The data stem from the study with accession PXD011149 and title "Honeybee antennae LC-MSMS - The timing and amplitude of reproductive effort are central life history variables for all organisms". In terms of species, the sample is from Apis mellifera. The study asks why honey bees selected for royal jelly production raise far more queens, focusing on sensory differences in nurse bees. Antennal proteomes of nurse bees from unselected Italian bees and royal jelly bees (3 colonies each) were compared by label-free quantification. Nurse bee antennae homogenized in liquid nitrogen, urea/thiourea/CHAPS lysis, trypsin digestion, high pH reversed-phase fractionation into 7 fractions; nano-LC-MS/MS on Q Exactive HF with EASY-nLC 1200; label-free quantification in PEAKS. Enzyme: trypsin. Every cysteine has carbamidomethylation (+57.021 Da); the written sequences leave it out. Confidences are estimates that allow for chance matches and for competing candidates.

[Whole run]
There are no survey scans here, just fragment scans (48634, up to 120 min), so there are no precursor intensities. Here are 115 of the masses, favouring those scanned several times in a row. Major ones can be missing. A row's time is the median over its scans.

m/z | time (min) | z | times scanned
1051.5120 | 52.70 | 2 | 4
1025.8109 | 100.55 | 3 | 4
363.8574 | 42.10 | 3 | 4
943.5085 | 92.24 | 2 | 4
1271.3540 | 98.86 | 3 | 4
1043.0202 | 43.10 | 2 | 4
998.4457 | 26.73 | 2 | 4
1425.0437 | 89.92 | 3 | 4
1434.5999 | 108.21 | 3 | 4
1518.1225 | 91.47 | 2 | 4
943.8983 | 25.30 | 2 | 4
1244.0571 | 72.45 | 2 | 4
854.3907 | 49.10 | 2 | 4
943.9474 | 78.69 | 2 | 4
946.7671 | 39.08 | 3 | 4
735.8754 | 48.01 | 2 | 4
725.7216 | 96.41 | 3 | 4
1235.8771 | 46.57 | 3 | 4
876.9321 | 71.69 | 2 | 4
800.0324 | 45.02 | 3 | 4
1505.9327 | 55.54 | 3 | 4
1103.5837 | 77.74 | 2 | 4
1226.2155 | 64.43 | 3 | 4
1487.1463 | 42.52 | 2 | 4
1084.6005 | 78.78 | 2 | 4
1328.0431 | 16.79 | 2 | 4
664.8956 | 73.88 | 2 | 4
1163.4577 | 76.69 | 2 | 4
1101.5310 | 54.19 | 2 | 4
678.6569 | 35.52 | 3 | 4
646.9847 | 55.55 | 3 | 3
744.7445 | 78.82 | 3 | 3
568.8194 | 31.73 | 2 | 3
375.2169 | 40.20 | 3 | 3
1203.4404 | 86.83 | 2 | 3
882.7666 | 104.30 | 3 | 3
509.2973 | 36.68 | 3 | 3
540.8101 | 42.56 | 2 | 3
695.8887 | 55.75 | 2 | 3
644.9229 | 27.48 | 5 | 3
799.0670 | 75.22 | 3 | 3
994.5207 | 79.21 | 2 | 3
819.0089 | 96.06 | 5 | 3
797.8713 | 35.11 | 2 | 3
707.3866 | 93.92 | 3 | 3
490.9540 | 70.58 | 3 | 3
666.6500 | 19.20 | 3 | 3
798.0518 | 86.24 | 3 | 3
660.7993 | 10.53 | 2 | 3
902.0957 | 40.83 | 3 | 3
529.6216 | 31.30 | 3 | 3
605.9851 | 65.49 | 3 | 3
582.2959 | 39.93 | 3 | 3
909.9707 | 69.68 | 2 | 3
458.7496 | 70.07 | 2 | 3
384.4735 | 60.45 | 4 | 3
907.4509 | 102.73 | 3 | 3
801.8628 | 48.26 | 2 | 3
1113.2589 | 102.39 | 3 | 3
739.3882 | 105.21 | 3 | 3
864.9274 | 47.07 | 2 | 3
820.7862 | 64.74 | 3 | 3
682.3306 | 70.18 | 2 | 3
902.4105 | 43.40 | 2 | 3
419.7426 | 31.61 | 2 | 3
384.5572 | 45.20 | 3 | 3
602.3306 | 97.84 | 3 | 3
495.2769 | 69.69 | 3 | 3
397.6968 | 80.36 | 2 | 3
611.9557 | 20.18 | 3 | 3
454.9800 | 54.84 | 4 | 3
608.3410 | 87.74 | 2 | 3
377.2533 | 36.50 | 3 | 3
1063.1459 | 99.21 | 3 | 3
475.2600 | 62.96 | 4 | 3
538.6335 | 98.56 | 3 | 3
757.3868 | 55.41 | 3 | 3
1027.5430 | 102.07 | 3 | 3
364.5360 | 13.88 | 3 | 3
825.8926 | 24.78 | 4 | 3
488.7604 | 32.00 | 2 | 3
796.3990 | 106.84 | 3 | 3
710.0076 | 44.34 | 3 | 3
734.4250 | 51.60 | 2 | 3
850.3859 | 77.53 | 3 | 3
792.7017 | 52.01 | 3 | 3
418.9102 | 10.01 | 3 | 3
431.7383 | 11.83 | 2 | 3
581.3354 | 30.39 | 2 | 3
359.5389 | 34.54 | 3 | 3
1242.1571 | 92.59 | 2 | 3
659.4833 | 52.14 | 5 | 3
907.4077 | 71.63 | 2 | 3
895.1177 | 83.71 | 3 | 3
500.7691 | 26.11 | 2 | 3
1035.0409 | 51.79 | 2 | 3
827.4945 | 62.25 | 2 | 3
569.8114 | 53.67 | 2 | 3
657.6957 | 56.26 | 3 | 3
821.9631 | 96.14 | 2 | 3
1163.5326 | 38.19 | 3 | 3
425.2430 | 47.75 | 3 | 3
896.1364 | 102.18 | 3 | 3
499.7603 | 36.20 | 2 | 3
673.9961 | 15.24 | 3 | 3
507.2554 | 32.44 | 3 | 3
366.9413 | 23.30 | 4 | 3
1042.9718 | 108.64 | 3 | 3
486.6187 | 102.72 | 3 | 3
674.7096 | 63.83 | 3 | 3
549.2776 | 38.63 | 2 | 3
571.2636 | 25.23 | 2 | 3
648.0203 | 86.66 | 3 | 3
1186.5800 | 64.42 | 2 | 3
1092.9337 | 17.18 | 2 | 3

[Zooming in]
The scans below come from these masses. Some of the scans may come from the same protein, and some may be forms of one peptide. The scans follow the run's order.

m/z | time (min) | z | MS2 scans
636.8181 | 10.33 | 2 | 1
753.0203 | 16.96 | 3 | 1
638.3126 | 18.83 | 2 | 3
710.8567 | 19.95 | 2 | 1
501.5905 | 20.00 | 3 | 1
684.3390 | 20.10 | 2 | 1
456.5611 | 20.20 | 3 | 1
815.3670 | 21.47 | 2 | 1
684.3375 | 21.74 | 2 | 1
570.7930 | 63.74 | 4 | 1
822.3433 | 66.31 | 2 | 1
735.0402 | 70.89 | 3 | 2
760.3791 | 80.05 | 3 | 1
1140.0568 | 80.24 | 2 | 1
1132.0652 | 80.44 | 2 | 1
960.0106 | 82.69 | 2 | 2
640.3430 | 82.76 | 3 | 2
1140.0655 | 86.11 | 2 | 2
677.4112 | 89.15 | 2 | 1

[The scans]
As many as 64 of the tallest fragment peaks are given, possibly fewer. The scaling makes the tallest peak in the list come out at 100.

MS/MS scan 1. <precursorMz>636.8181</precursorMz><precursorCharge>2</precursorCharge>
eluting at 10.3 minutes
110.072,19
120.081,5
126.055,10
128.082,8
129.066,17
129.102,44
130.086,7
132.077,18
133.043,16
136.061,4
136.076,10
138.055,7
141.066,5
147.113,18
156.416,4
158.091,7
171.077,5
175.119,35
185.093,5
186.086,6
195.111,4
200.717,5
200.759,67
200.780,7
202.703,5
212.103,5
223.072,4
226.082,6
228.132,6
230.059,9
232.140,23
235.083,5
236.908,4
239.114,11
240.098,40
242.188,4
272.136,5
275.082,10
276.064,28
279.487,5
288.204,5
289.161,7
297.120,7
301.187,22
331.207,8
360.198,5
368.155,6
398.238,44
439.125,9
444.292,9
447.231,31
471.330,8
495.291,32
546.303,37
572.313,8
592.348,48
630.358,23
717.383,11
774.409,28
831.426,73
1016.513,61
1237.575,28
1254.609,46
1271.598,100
Interpreted peaks:
175.119 → y1
232.140 → y2
331.207 → y3
444.292 → y4
630.358 → y6
717.383 → y7
774.409 → y8
831.426 → y9
1016.513 → y11
158.091 → y1-NH3
239.114 → b2-H2O
240.098 → b2-NH3
297.120 → b3-NH3
Shortlist: {"QQGQGGSGELVGR": "99%"}
From: Transcription factor Sp9 isoform X1 (LOC552146, A0A7M7MTK4)

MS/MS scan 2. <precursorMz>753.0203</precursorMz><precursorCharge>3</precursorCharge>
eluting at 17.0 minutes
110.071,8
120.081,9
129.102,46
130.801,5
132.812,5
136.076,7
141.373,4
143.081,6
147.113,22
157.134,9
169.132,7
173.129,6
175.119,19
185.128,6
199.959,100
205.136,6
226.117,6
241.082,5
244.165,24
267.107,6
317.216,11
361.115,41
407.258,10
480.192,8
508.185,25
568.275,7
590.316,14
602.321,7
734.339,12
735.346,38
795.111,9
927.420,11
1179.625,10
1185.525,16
Interpreted peaks: none made
Shortlist: unassigned

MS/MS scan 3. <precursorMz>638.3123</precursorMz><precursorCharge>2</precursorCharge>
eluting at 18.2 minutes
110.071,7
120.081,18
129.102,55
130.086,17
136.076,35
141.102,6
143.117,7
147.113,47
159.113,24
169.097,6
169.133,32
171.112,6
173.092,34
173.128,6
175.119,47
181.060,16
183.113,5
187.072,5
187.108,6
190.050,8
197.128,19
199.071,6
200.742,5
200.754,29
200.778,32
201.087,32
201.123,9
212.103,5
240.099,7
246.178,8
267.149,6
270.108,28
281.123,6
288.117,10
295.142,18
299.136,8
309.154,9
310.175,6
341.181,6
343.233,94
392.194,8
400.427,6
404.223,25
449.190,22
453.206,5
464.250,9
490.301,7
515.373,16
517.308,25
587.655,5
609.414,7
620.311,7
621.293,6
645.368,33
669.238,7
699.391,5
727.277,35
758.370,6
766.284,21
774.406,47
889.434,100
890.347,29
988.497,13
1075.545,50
Interpreted peaks:
175.119 → y1
404.223 → y4
517.308 → y5
645.368 → y6
774.406 → y7
889.434 → y8
988.497 → y9
1075.545 → y10
201.087 → b2
288.117 → b3
270.108 → b3-H2O
173.092 → a2
Shortlist: {"AESVDEQLSAAR": "99%"}
From: Antifreeze protein Maxi (102654146, A0A7M7H625)

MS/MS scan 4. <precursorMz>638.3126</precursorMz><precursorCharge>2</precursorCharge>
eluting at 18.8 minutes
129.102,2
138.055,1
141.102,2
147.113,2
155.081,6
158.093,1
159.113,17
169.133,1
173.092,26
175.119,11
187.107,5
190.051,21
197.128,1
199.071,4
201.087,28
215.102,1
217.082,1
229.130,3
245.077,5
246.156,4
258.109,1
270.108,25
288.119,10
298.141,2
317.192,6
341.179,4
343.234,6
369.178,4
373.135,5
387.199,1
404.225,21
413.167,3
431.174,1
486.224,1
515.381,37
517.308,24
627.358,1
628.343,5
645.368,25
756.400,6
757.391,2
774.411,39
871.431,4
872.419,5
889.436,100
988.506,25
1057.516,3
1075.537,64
Same precursor as scan 3. The peaks in common include that scan's y1, y4, y5, y6, y7, y8, y9 and y10.
Interpreted peaks:
175.119 → y1
246.156 → y2
317.192 → y3
404.225 → y4
517.308 → y5
645.368 → y6
774.411 → y7
889.436 → y8
988.506 → y9
1075.537 → y10
201.087 → b2
288.119 → b3
158.093 → y1-NH3
229.130 → y2-NH3
387.199 → y4-NH3
627.358 → y6-H2O
628.343 → y6-NH3
756.400 → y7-H2O
871.431 → y8-H2O
270.108 → b3-H2O
369.178 → b4-H2O
173.092 → a2
159.113 → int. SV-CO
187.107 → int. SV
199.071 → int. ES-H2O
215.102 → int. VD
217.082 → int. ES
245.077 → int. DE
258.109 → int. EQ
373.135 → int. DEQ
431.174 → int. ESVD
Shortlist: {"AESVDEQLSAAR": "99%"}
From: Antifreeze protein Maxi (102654146, A0A7M7H625)

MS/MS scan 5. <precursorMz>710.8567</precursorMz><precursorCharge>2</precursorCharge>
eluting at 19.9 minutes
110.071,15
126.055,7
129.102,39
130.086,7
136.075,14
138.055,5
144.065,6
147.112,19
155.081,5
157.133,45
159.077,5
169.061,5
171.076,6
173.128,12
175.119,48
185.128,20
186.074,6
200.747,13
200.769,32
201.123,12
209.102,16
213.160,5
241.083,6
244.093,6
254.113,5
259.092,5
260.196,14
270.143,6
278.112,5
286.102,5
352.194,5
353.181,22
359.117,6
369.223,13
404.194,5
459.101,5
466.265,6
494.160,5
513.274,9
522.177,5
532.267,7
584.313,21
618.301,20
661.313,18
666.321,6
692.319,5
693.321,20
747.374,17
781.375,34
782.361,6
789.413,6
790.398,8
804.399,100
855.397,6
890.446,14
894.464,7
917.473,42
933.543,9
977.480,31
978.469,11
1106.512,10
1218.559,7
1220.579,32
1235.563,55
Interpreted peaks:
175.119 → y1
369.223 → y3
513.274 → y5
584.313 → y6
747.374 → y7
804.399 → y8
917.473 → y9
1220.579 → y12
661.313 → y13++
201.123 → b2
352.194 → y3-NH3
270.143 → b3-H2O
173.128 → a2
136.075 → Imm-Y
Shortlist: {"VTSSEIGYAGSPPR": "99%"}
From: Uncharacterized protein LOC100577504 (LOC100577504, A0A7M7G9R9)

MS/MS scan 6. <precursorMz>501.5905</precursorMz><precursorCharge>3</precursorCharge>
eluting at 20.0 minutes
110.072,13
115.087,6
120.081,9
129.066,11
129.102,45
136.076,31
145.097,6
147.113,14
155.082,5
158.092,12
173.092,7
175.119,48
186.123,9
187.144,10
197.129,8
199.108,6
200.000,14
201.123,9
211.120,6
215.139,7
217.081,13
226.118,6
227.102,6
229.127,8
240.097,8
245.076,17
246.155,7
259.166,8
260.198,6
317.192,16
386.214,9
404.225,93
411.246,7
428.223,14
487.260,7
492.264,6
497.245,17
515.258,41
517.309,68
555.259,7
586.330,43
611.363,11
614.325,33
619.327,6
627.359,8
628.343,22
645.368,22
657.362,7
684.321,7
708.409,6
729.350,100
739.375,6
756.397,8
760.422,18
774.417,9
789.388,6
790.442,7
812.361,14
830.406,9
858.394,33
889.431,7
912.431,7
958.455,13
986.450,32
Compared with scan 4, the neutral mass is about 227.14 Da heavier. The peaks in common include that scan's y1, y2, y3, y4, y5, y6, y7 and y8. Moved by the same mass: that scan's b2 to 428.223 (b4 here), b3 to 515.258 (b5 here).
Interpreted peaks:
175.119 → y1
246.155 → y2
317.192 → y3
404.225 → y4
517.309 → y5
645.368 → y6
774.417 → y7
889.431 → y8
428.223 → b4
515.258 → b5
614.325 → b6
729.350 → b7
858.394 → b8
986.450 → b9
158.092 → y1-NH3
229.127 → y2-NH3
386.214 → y4-H2O
627.359 → y6-H2O
628.343 → y6-NH3
756.397 → y7-H2O
211.120 → b2-NH3
497.245 → b5-H2O
487.260 → a5
586.330 → a6
958.455 → a9
201.123 → int. LS
217.081 → int. ES
245.076 → int. DE
Shortlist: {"ARAESVDEQLSAAR": "99%"}
From: Antifreeze protein Maxi (102654146, A0A7M7H625)

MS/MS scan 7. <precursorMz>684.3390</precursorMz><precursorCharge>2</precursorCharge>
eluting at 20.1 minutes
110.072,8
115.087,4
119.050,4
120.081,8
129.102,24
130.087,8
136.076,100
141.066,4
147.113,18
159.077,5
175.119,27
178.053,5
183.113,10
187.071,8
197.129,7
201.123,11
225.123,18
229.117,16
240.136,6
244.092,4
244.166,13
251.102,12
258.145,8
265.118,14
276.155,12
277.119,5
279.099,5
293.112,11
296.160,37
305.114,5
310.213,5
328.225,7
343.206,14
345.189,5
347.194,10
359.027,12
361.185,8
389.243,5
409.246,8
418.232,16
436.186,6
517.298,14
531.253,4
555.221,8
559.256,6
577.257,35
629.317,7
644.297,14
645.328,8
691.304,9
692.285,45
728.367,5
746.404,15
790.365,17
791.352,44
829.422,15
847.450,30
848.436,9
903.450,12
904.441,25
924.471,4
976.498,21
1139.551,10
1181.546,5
Interpreted peaks:
147.113 → y1
276.155 → y2
347.194 → y3
418.232 → y4
517.298 → y5
746.404 → y7
847.450 → y8
976.498 → y9
1139.551 → y10
229.117 → b2
129.102 → y1-H2O
130.087 → y1-NH3
258.145 → y2-H2O
201.123 → a2
136.076 → Imm-Y
Shortlist: {"LDYETTQVAAEK": "99%"}
From: Antifreeze protein Maxi (102654146, A0A7M7H625)

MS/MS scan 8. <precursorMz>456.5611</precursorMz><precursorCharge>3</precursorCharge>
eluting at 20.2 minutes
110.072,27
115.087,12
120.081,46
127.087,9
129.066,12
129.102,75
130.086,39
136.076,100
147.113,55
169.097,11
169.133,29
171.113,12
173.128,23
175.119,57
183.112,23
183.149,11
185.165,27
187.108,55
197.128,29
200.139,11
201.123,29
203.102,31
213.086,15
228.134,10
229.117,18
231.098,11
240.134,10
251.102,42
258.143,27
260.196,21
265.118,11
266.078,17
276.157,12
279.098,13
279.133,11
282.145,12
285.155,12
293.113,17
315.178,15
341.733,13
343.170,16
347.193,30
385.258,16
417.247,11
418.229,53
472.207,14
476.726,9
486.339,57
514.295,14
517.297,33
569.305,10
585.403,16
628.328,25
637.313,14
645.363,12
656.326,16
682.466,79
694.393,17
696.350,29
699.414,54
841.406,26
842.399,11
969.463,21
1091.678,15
Same neutral mass as scan 7, in a different charge state and at about the same time. Recurring here: that scan's b2, y1, y2, y3, y4 and y5.
Interpreted peaks:
147.113 → y1
276.157 → y2
347.193 → y3
418.229 → y4
517.297 → y5
645.363 → y6
229.117 → b2
129.102 → y1-H2O
130.086 → y1-NH3
258.143 → y2-H2O
628.328 → y6-NH3
201.123 → a2
136.076 → Imm-Y
Shortlist: {"LDYETTQVAAEK": "99%"}
From: Antifreeze protein Maxi (102654146, A0A7M7H625)

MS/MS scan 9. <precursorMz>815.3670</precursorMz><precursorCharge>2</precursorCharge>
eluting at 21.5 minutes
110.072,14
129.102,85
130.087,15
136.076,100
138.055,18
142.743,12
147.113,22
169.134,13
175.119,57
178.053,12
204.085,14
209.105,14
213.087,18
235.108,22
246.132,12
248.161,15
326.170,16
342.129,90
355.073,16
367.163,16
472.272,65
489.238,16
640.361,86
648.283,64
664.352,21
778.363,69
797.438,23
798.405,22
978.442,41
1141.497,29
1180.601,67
Interpreted peaks:
147.113 → y1
648.283 → y6
978.442 → y9
1141.497 → y10
213.087 → b2
326.170 → b3
489.238 → b4
129.102 → y1-H2O
130.087 → y1-NH3
136.076 → Imm-Y
Shortlist: {"(-17.03)-QTIYYSDKPDSSDK": "90%"}
From: Class E basic helix-loop-helix protein 22 (552277, A0A7M7GXC3)

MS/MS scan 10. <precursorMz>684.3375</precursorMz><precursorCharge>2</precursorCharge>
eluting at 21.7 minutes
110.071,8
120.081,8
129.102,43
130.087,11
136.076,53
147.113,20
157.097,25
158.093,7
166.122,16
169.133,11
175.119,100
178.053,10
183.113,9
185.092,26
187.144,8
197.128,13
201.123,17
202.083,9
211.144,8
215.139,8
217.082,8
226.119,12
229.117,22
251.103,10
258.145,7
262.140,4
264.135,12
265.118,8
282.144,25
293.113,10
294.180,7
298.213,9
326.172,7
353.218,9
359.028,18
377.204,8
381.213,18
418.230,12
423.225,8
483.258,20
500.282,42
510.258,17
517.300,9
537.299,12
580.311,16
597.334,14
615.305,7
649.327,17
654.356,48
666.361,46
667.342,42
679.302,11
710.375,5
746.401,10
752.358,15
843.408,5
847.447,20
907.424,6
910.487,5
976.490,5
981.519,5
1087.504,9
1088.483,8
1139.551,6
Same neutral mass as scan 8, in a different charge state, but 2 min later. Shared peaks include that scan's b2, y1, y4 and y5.
Interpreted peaks:
147.113 → y1
418.230 → y4
517.300 → y5
746.401 → y7
847.447 → y8
976.490 → y9
1139.551 → y10
229.117 → b2
129.102 → y1-H2O
130.087 → y1-NH3
258.145 → y2-H2O
201.123 → a2
136.076 → Imm-Y
Shortlist: {"LDYETTQVAAEK": "99%"}
From: Antifreeze protein Maxi (102654146, A0A7M7H625)

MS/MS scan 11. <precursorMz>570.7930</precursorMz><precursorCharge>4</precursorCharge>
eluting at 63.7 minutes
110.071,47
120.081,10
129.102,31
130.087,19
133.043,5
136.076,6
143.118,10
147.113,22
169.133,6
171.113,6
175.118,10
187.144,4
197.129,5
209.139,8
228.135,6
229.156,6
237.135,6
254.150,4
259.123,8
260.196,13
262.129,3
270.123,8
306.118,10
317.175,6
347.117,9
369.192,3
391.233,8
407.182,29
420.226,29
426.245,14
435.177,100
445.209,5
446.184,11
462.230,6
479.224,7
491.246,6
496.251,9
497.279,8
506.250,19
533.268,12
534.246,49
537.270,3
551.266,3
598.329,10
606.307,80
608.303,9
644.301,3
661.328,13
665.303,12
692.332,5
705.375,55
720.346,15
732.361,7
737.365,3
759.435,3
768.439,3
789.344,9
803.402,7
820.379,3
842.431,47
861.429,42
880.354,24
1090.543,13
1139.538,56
Interpreted peaks:
175.118 → y1
462.230 → y4
533.268 → y5
661.328 → y6
732.361 → y7
803.402 → y8
445.209 → y4-NH3
644.301 → y6-NH3
820.379 → b7-NH3
1090.543 → b10-H2O
110.071 → Imm-H
Shortlist: {"QAMHQLQVATAALNAAQATADR": "90%"}
From: Antifreeze protein Maxi (102654146, A0A7M7H625)

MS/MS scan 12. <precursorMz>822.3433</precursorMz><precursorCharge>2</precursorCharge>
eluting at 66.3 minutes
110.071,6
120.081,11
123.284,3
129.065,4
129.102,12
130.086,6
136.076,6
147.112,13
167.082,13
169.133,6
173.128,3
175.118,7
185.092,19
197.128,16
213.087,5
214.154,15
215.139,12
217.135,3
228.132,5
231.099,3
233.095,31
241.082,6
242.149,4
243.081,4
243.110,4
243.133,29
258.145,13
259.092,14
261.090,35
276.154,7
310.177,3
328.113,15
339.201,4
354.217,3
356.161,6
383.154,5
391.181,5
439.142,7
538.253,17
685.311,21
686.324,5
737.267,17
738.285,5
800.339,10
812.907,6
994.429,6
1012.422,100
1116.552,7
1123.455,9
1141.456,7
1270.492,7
Interpreted peaks:
147.112 → y1
276.154 → y2
391.181 → y3
538.253 → y4
685.311 → y5
800.339 → y6
1012.422 → y8
1141.456 → y9
1270.492 → y10
261.090 → b2
129.102 → y1-H2O
130.086 → y1-NH3
258.145 → y2-H2O
994.429 → y8-H2O
1123.455 → y9-H2O
243.081 → b2-H2O
356.161 → b3-H2O
233.095 → a2
185.092 → int. PD-CO
213.087 → int. PD
215.139 → int. LE-CO
231.099 → int. EE-CO
241.082 → int. EE-H2O
243.133 → int. LE
259.092 → int. EE
328.113 → int. PDD
120.081 → Imm-F
Shortlist: {"EMLEEPDDFFDEK": "99%"}
From: Uncharacterized protein LOC100577504 (LOC100577504, A0A7M7G9R9)

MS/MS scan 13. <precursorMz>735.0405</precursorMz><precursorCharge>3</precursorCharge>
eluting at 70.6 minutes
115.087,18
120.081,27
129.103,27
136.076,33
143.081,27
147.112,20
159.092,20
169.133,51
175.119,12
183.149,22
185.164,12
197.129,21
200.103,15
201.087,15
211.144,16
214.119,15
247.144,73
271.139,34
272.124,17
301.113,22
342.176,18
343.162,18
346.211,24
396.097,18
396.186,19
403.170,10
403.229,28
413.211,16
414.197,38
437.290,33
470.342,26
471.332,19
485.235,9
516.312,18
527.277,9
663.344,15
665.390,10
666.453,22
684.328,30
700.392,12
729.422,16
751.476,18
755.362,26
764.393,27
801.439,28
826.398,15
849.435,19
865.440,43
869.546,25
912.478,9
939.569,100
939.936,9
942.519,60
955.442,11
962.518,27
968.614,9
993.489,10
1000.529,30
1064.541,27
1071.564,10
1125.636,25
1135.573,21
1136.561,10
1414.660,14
Interpreted peaks:
147.112 → y1
346.211 → y3
403.229 → y4
516.312 → y5
663.344 → y6
764.393 → y7
865.440 → y8
993.489 → y9
1064.541 → y10
1135.573 → y11
143.081 → b2
271.139 → b3
342.176 → b4
413.211 → b5
684.328 → b8
755.362 → b9
826.398 → b10
955.442 → b11
129.103 → y1-H2O
700.392 → y7-CH4SO
801.439 → y8-CH4SO
396.186 → b5-NH3
115.087 → a2
214.119 → int. AAA
272.124 → int. AAE
343.162 → int. AAAE
Shortlist: {"AAQAAAEAAAELAAQTTM(+15.99)LGQAK": "99%"}
From: Antifreeze protein Maxi (102654146, A0A7M7H625)

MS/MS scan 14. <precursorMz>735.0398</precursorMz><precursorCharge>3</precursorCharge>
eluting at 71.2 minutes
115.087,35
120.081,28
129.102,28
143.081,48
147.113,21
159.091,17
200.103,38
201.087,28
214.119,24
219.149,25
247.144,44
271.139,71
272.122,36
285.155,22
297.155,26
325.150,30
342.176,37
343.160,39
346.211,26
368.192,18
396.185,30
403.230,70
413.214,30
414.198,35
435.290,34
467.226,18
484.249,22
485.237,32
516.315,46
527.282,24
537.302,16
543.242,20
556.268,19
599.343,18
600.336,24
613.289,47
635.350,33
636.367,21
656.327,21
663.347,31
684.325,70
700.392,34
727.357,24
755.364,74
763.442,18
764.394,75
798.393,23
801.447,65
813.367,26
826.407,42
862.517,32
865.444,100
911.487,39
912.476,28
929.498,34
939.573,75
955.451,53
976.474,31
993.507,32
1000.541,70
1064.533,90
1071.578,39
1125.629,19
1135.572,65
The same precursor as scan 13. The peaks in common include scan 13's y4, y5, y6, y7, y8, y9, y10 and y11.
Interpreted peaks:
147.113 → y1
346.211 → y3
403.230 → y4
516.315 → y5
663.347 → y6
764.394 → y7
865.444 → y8
993.507 → y9
1064.533 → y10
1135.572 → y11
143.081 → b2
271.139 → b3
342.176 → b4
413.214 → b5
484.249 → b6
613.289 → b7
684.325 → b8
755.364 → b9
826.407 → b10
955.451 → b11
129.102 → y1-H2O
801.447 → y8-CH4SO
929.498 → y9-CH4SO
976.474 → y9-NH3
1000.541 → y10-CH4SO
1071.578 → y11-CH4SO
325.150 → b4-NH3
396.185 → b5-NH3
467.226 → b6-NH3
115.087 → a2
200.103 → int. AQ
201.087 → int. AE
214.119 → int. AAA
272.122 → int. AAE
343.160 → int. AAAE
Shortlist: {"AAQAAAEAAAELAAQTTM(+15.99)LGQAK": "99%"}
From: Antifreeze protein Maxi (102654146, A0A7M7H625)

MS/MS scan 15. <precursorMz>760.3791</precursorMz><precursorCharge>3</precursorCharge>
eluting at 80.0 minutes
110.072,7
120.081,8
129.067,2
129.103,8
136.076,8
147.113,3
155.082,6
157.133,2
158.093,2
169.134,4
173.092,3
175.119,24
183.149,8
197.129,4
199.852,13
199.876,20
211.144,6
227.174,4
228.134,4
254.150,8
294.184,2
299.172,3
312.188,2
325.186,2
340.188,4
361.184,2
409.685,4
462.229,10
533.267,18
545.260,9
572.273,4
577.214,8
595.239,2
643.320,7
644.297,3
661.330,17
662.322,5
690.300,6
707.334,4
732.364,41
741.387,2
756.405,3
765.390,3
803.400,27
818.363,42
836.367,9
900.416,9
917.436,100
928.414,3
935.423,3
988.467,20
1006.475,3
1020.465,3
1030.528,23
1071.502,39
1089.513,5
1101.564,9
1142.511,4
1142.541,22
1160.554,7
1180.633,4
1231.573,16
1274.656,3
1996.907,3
Relative to scan 11, the neutral mass is about 1.03 Da lighter. Shared peaks include scan 11's y1, y4, y5, y6, y7 and y8.
Interpreted peaks:
175.119 → y1
361.184 → y3
462.229 → y4
533.267 → y5
661.330 → y6
732.364 → y7
803.400 → y8
917.436 → y9
1030.528 → y10
1101.564 → y11
595.239 → b5
836.367 → b7
1006.475 → b9
158.093 → y1-NH3
643.320 → y6-H2O
644.297 → y6-NH3
900.416 → y9-NH3
577.214 → b5-H2O
690.300 → b6-H2O
818.363 → b7-H2O
409.685 → b7-H2O++
988.467 → b9-H2O
1089.513 → b10-H2O
545.260 → b10-H2O++
1160.554 → b11-H2O
1231.573 → b12-H2O
765.390 → b15-H2O++
155.082 → a2
173.092 → int. AT
228.134 → int. QV
299.172 → int. QVA
110.072 → Imm-H
Shortlist: {"(-17.03)-QAM(+15.99)HQLQVATAALNAAQATADR": "98%"}
From: Antifreeze protein Maxi (102654146, A0A7M7H625)

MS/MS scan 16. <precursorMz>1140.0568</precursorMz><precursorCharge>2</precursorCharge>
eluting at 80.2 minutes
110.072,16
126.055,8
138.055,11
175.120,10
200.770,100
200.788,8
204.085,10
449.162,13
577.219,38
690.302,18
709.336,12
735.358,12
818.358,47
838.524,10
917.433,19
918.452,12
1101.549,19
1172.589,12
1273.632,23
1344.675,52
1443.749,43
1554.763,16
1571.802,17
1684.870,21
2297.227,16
The same neutral mass as scan 15, in a different charge state and at about the same time. Shared peaks include scan 15's y1, y9 and y11.
Interpreted peaks:
175.120 → y1
917.433 → y9
1101.549 → y11
1172.589 → y12
1273.632 → y13
1344.675 → y14
1443.749 → y15
1571.802 → y16
1684.870 → y17
1554.763 → y16-NH3
449.162 → b4-H2O
577.219 → b5-H2O
690.302 → b6-H2O
818.358 → b7-H2O
110.072 → Imm-H
Shortlist: {"(-17.03)-QAM(+15.99)HQLQVATAALNAAQATADR": "90%"}
From: Antifreeze protein Maxi (102654146, A0A7M7H625)

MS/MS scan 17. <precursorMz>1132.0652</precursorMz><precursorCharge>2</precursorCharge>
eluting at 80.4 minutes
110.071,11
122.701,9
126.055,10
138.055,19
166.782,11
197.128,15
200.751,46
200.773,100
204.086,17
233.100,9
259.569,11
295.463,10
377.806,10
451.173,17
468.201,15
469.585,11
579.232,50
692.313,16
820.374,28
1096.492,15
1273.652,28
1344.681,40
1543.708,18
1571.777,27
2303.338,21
Interpreted peaks:
1273.652 → y13
1344.681 → y14
451.173 → b4
579.232 → b5
692.313 → b6
820.374 → b7
468.201 → int. AMHQ
110.071 → Imm-H
Shortlist: {"(-17.03)-QAMHQLQVATAALNAAQATADR": "90%"}
From: Antifreeze protein Maxi (102654146, A0A7M7H625)

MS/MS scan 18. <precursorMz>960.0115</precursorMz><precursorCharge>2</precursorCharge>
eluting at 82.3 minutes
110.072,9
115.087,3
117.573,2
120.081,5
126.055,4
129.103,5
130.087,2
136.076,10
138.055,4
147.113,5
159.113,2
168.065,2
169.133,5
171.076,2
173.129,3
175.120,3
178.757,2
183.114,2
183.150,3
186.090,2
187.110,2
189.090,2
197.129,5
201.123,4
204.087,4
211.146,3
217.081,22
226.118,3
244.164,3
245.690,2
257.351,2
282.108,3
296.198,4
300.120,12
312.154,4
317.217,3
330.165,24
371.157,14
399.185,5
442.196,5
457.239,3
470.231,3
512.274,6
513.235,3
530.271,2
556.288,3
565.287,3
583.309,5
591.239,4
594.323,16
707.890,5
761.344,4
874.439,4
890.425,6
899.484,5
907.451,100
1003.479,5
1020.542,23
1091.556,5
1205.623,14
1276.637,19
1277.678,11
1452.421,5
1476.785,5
Interpreted peaks:
147.113 → y1
317.217 → y3
594.323 → y5
907.451 → y8
1020.542 → y9
1091.556 → y10
1205.623 → y11
1276.637 → y12
1476.785 → y14
217.081 → b2
330.165 → b3
899.484 → b9
129.103 → y1-H2O
130.087 → y1-NH3
890.425 → y8-NH3
312.154 → b3-H2O
512.274 → b5-H2O
189.090 → a2
173.129 → int. LS-CO
183.114 → int. LS-H2O
183.150 → int. LP-CO
201.123 → int. LS
211.146 → int. LP
591.239 → int. PTDNY
136.076 → Imm-Y
Shortlist: {"SELLSLANALPTDNYGIK": "99%"}
From: Antifreeze protein Maxi (102654146, A0A7M7H625)

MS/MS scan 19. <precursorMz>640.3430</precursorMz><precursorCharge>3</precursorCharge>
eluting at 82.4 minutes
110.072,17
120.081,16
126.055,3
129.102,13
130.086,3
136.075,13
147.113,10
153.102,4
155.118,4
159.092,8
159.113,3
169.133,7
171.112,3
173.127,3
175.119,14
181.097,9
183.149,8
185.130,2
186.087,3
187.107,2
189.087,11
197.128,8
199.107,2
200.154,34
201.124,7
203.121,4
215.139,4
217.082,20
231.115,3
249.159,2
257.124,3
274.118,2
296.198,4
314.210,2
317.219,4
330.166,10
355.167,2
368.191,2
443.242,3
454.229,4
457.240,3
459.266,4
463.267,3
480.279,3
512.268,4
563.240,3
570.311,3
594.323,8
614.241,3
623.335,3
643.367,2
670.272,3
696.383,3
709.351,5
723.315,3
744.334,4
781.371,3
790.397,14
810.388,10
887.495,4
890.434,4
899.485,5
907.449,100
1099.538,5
The same neutral mass as scan 18, at another charge and at about the same time. Shared peaks include scan 18's b2, b3, b9, y1, y3, y5 and y8.
Interpreted peaks:
147.113 → y1
317.219 → y3
159.113 → y3++
480.279 → y4
594.323 → y5
709.351 → y6
907.449 → y8
454.229 → y8++
217.082 → b2
330.166 → b3
643.367 → b6
899.485 → b9
129.102 → y1-H2O
130.086 → y1-NH3
512.268 → b5-H2O
189.087 → a2
171.112 → int. GI
173.127 → int. LS-CO
181.097 → int. PT-H2O
185.130 → int. LA
186.087 → int. AN
199.107 → int. PT
201.124 → int. LS
257.124 → int. ANA
296.198 → int. LLS-H2O
314.210 → int. LLS
136.075 → Imm-Y
Shortlist: {"SELLSLANALPTDNYGIK": "99%"}
From: Antifreeze protein Maxi (102654146, A0A7M7H625)

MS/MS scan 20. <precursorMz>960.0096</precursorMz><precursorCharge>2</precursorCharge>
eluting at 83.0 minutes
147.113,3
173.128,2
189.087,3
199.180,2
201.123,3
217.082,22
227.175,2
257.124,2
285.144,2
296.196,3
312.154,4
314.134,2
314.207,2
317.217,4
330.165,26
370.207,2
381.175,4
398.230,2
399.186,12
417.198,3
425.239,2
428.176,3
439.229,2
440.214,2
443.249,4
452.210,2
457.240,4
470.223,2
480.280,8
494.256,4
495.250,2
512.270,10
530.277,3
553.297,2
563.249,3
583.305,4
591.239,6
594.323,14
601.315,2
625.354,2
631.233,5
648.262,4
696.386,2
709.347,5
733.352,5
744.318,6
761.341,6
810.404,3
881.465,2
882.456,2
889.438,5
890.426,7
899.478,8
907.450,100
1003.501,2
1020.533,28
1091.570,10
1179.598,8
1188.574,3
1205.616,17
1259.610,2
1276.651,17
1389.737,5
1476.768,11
The same neutral mass as scan 19, in a different charge state. The peaks in common include that scan's b3, b9, y1, y3, y4, y5, y6 and y8.
Interpreted peaks:
147.113 → y1
317.217 → y3
480.280 → y4
594.323 → y5
709.347 → y6
810.404 → y7
907.450 → y8
1020.533 → y9
1091.570 → y10
1205.616 → y11
1276.651 → y12
1389.737 → y13
1476.768 → y14
217.082 → b2
330.165 → b3
443.249 → b4
530.277 → b5
899.478 → b9
889.438 → y8-H2O
890.426 → y8-NH3
1003.501 → y9-NH3
312.154 → b3-H2O
425.239 → b4-H2O
512.270 → b5-H2O
625.354 → b6-H2O
696.386 → b7-H2O
881.465 → b9-H2O
882.456 → b9-NH3
189.087 → a2
173.128 → int. LS-CO
199.180 → int. LL-CO
201.123 → int. LS
227.175 → int. LL
257.124 → int. ANA
296.196 → int. LLS-H2O
314.134 → int. PTD
314.207 → int. LLS
370.207 → int. LANA
428.176 → int. PTDN
591.239 → int. PTDNY
648.262 → int. PTDNYG
Shortlist: {"SELLSLANALPTDNYGIK": "99%"}
From: Antifreeze protein Maxi (102654146, A0A7M7H625)

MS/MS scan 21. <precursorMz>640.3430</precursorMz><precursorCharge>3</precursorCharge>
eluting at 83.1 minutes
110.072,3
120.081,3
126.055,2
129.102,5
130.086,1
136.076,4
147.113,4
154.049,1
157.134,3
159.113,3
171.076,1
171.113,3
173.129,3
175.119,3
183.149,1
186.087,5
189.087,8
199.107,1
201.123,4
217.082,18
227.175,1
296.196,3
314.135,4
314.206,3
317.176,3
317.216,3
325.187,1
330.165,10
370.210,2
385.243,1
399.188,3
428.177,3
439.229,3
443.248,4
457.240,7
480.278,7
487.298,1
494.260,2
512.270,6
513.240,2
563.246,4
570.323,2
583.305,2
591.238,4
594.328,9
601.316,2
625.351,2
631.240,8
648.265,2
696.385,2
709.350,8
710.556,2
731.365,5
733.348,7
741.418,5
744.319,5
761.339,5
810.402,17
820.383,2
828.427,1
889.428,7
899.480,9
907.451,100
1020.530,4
The same precursor as scan 19. The peaks in common include that scan's b9, y1, y3, y3++, y4, y5, y6 and y8.
Interpreted peaks:
147.113 → y1
317.216 → y3
159.113 → y3++
480.278 → y4
594.328 → y5
709.350 → y6
810.402 → y7
907.451 → y8
1020.530 → y9
217.082 → b2
330.165 → b3
443.248 → b4
899.480 → b9
129.102 → y1-H2O
130.086 → y1-NH3
889.428 → y8-H2O
512.270 → b5-H2O
625.351 → b6-H2O
696.385 → b7-H2O
189.087 → a2
171.113 → int. GI
173.129 → int. LS-CO
186.087 → int. AN
199.107 → int. PT
201.123 → int. LS
227.175 → int. LL
296.196 → int. LLS-H2O
314.135 → int. PTD
314.206 → int. LLS
370.210 → int. LANA
385.243 → int. LSLA
428.177 → int. PTDN
591.238 → int. PTDNY
648.265 → int. PTDNYG
136.076 → Imm-Y
Shortlist: {"SELLSLANALPTDNYGIK": "99%"}
From: Antifreeze protein Maxi (102654146, A0A7M7H625)

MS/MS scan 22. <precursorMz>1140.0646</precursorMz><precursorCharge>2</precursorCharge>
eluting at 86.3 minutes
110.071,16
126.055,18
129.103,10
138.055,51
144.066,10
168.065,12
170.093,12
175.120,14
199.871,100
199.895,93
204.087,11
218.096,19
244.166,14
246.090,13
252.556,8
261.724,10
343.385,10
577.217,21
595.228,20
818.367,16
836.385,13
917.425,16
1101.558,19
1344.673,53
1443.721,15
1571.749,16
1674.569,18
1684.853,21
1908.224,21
Same neutral mass as scan 15, in a different charge state, but 6 min later. Shared peaks include scan 15's b5, b7, y1 and y11.
Interpreted peaks:
175.120 → y1
1101.558 → y11
1344.673 → y14
595.228 → b5
836.385 → b7
577.217 → b5-H2O
818.367 → b7-H2O
917.425 → b8-H2O
110.071 → Imm-H
Shortlist: {"(-17.03)-QAM(+15.99)HQLQVATAALNAAQATADR": "60%", "none of these": "40%"}
From: Antifreeze protein Maxi (102654146, A0A7M7H625), if the peptide is right

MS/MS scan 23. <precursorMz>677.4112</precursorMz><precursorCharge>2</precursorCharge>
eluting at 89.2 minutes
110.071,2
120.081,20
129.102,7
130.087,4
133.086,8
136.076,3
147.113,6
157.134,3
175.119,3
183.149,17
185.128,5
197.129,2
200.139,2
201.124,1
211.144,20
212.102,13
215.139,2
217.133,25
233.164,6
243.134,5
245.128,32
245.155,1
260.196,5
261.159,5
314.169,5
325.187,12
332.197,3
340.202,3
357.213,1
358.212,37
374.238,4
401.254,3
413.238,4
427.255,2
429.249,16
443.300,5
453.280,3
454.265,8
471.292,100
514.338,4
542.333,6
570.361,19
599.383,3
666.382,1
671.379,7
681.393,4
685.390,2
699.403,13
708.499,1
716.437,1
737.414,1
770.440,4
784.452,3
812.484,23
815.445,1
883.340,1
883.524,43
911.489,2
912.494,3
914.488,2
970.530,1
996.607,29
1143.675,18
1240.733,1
Interpreted peaks:
147.113 → y1
260.196 → y2
374.238 → y3
570.361 → y5
699.403 → y6
812.484 → y7
996.607 → y9
1143.675 → y10
1240.733 → y11
211.144 → b2
358.212 → b3
471.292 → b4
542.333 → b5
784.452 → b7
883.524 → b8
129.102 → y1-H2O
130.087 → y1-NH3
357.213 → y3-NH3
454.265 → y4-NH3
681.393 → y6-H2O
340.202 → b3-H2O
453.280 → b4-H2O
183.149 → a2
443.300 → a4
514.338 → a5
157.134 → int. LA-CO
185.128 → int. LA
197.129 → int. VP
212.102 → int. PN
215.139 → int. LE-CO
217.133 → int. PF-CO
233.164 → int. FL-CO
243.134 → int. LE
245.128 → int. PF
261.159 → int. FL
314.169 → int. ALE
325.187 → int. PNL
332.197 → int. FLA
413.238 → int. ALEV
427.255 → int. LALE
429.249 → int. PFLA
671.379 → int. PFLALE
120.081 → Imm-F
Shortlist: {"LPFLALEVPNLK": "99%"}
From: Oligosaccharyltransferase complex subunit (LOC725266, A0A7M7L1H4)

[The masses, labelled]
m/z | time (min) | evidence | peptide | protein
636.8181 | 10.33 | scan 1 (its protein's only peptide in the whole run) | QQGQGGSGELVGR | Transcription factor Sp9 isoform X1 (A0A7M7MTK4) (rests on one peptide)
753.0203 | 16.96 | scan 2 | unknown | -
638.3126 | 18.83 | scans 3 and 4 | AESVDEQLSAAR | Antifreeze protein Maxi (A0A7M7H625)
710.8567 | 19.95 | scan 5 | VTSSEIGYAGSPPR | Uncharacterized protein LOC100577504 (A0A7M7G9R9)
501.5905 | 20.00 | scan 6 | ARAESVDEQLSAAR | Antifreeze protein Maxi (A0A7M7H625)
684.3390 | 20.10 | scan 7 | LDYETTQVAAEK | Antifreeze protein Maxi (A0A7M7H625)
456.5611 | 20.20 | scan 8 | LDYETTQVAAEK | Antifreeze protein Maxi (A0A7M7H625)
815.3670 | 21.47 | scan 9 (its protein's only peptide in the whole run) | (-17.03)-QTIYYSDKPDSSDK | Class E basic helix-loop-helix protein 22 (A0A7M7GXC3) (rests on one peptide)
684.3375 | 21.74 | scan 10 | LDYETTQVAAEK | Antifreeze protein Maxi (A0A7M7H625)
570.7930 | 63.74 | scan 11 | QAMHQLQVATAALNAAQATADR | Antifreeze protein Maxi (A0A7M7H625)
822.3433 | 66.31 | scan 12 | EMLEEPDDFFDEK | Uncharacterized protein LOC100577504 (A0A7M7G9R9)
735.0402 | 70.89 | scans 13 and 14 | AAQAAAEAAAELAAQTTM(+15.99)LGQAK | Antifreeze protein Maxi (A0A7M7H625)
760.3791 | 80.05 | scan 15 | (-17.03)-QAM(+15.99)HQLQVATAALNAAQATADR | Antifreeze protein Maxi (A0A7M7H625)
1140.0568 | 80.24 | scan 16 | (-17.03)-QAM(+15.99)HQLQVATAALNAAQATADR | Antifreeze protein Maxi (A0A7M7H625)
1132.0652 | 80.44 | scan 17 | (-17.03)-QAMHQLQVATAALNAAQATADR | Antifreeze protein Maxi (A0A7M7H625)
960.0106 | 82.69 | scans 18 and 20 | SELLSLANALPTDNYGIK | Antifreeze protein Maxi (A0A7M7H625)
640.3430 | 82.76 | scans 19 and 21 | SELLSLANALPTDNYGIK | Antifreeze protein Maxi (A0A7M7H625)
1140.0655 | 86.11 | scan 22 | (-17.03)-QAM(+15.99)HQLQVATAALNAAQATADR (uncertain) | Antifreeze protein Maxi (A0A7M7H625), if the peptide is right
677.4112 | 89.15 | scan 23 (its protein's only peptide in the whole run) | LPFLALEVPNLK | Oligosaccharyltransferase complex subunit (A0A7M7L1H4) (rests on one peptide)

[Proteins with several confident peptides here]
- Scans 3, 4, 6, 7, 8, 10, 11, 13, 14, 15, 16, 17, 18, 19, 20 and 21: 6 peptides of Antifreeze protein Maxi (102654146, A0A7M7H625). These scans cover residues 169-239 and 343-360 of its 364 residues. Scan 22 may belong here too.
- Scans 5 and 12: 2 peptides of Uncharacterized protein LOC100577504 (LOC100577504, A0A7M7G9R9). These scans cover residues 49-62 and 555-567 of its 788 residues.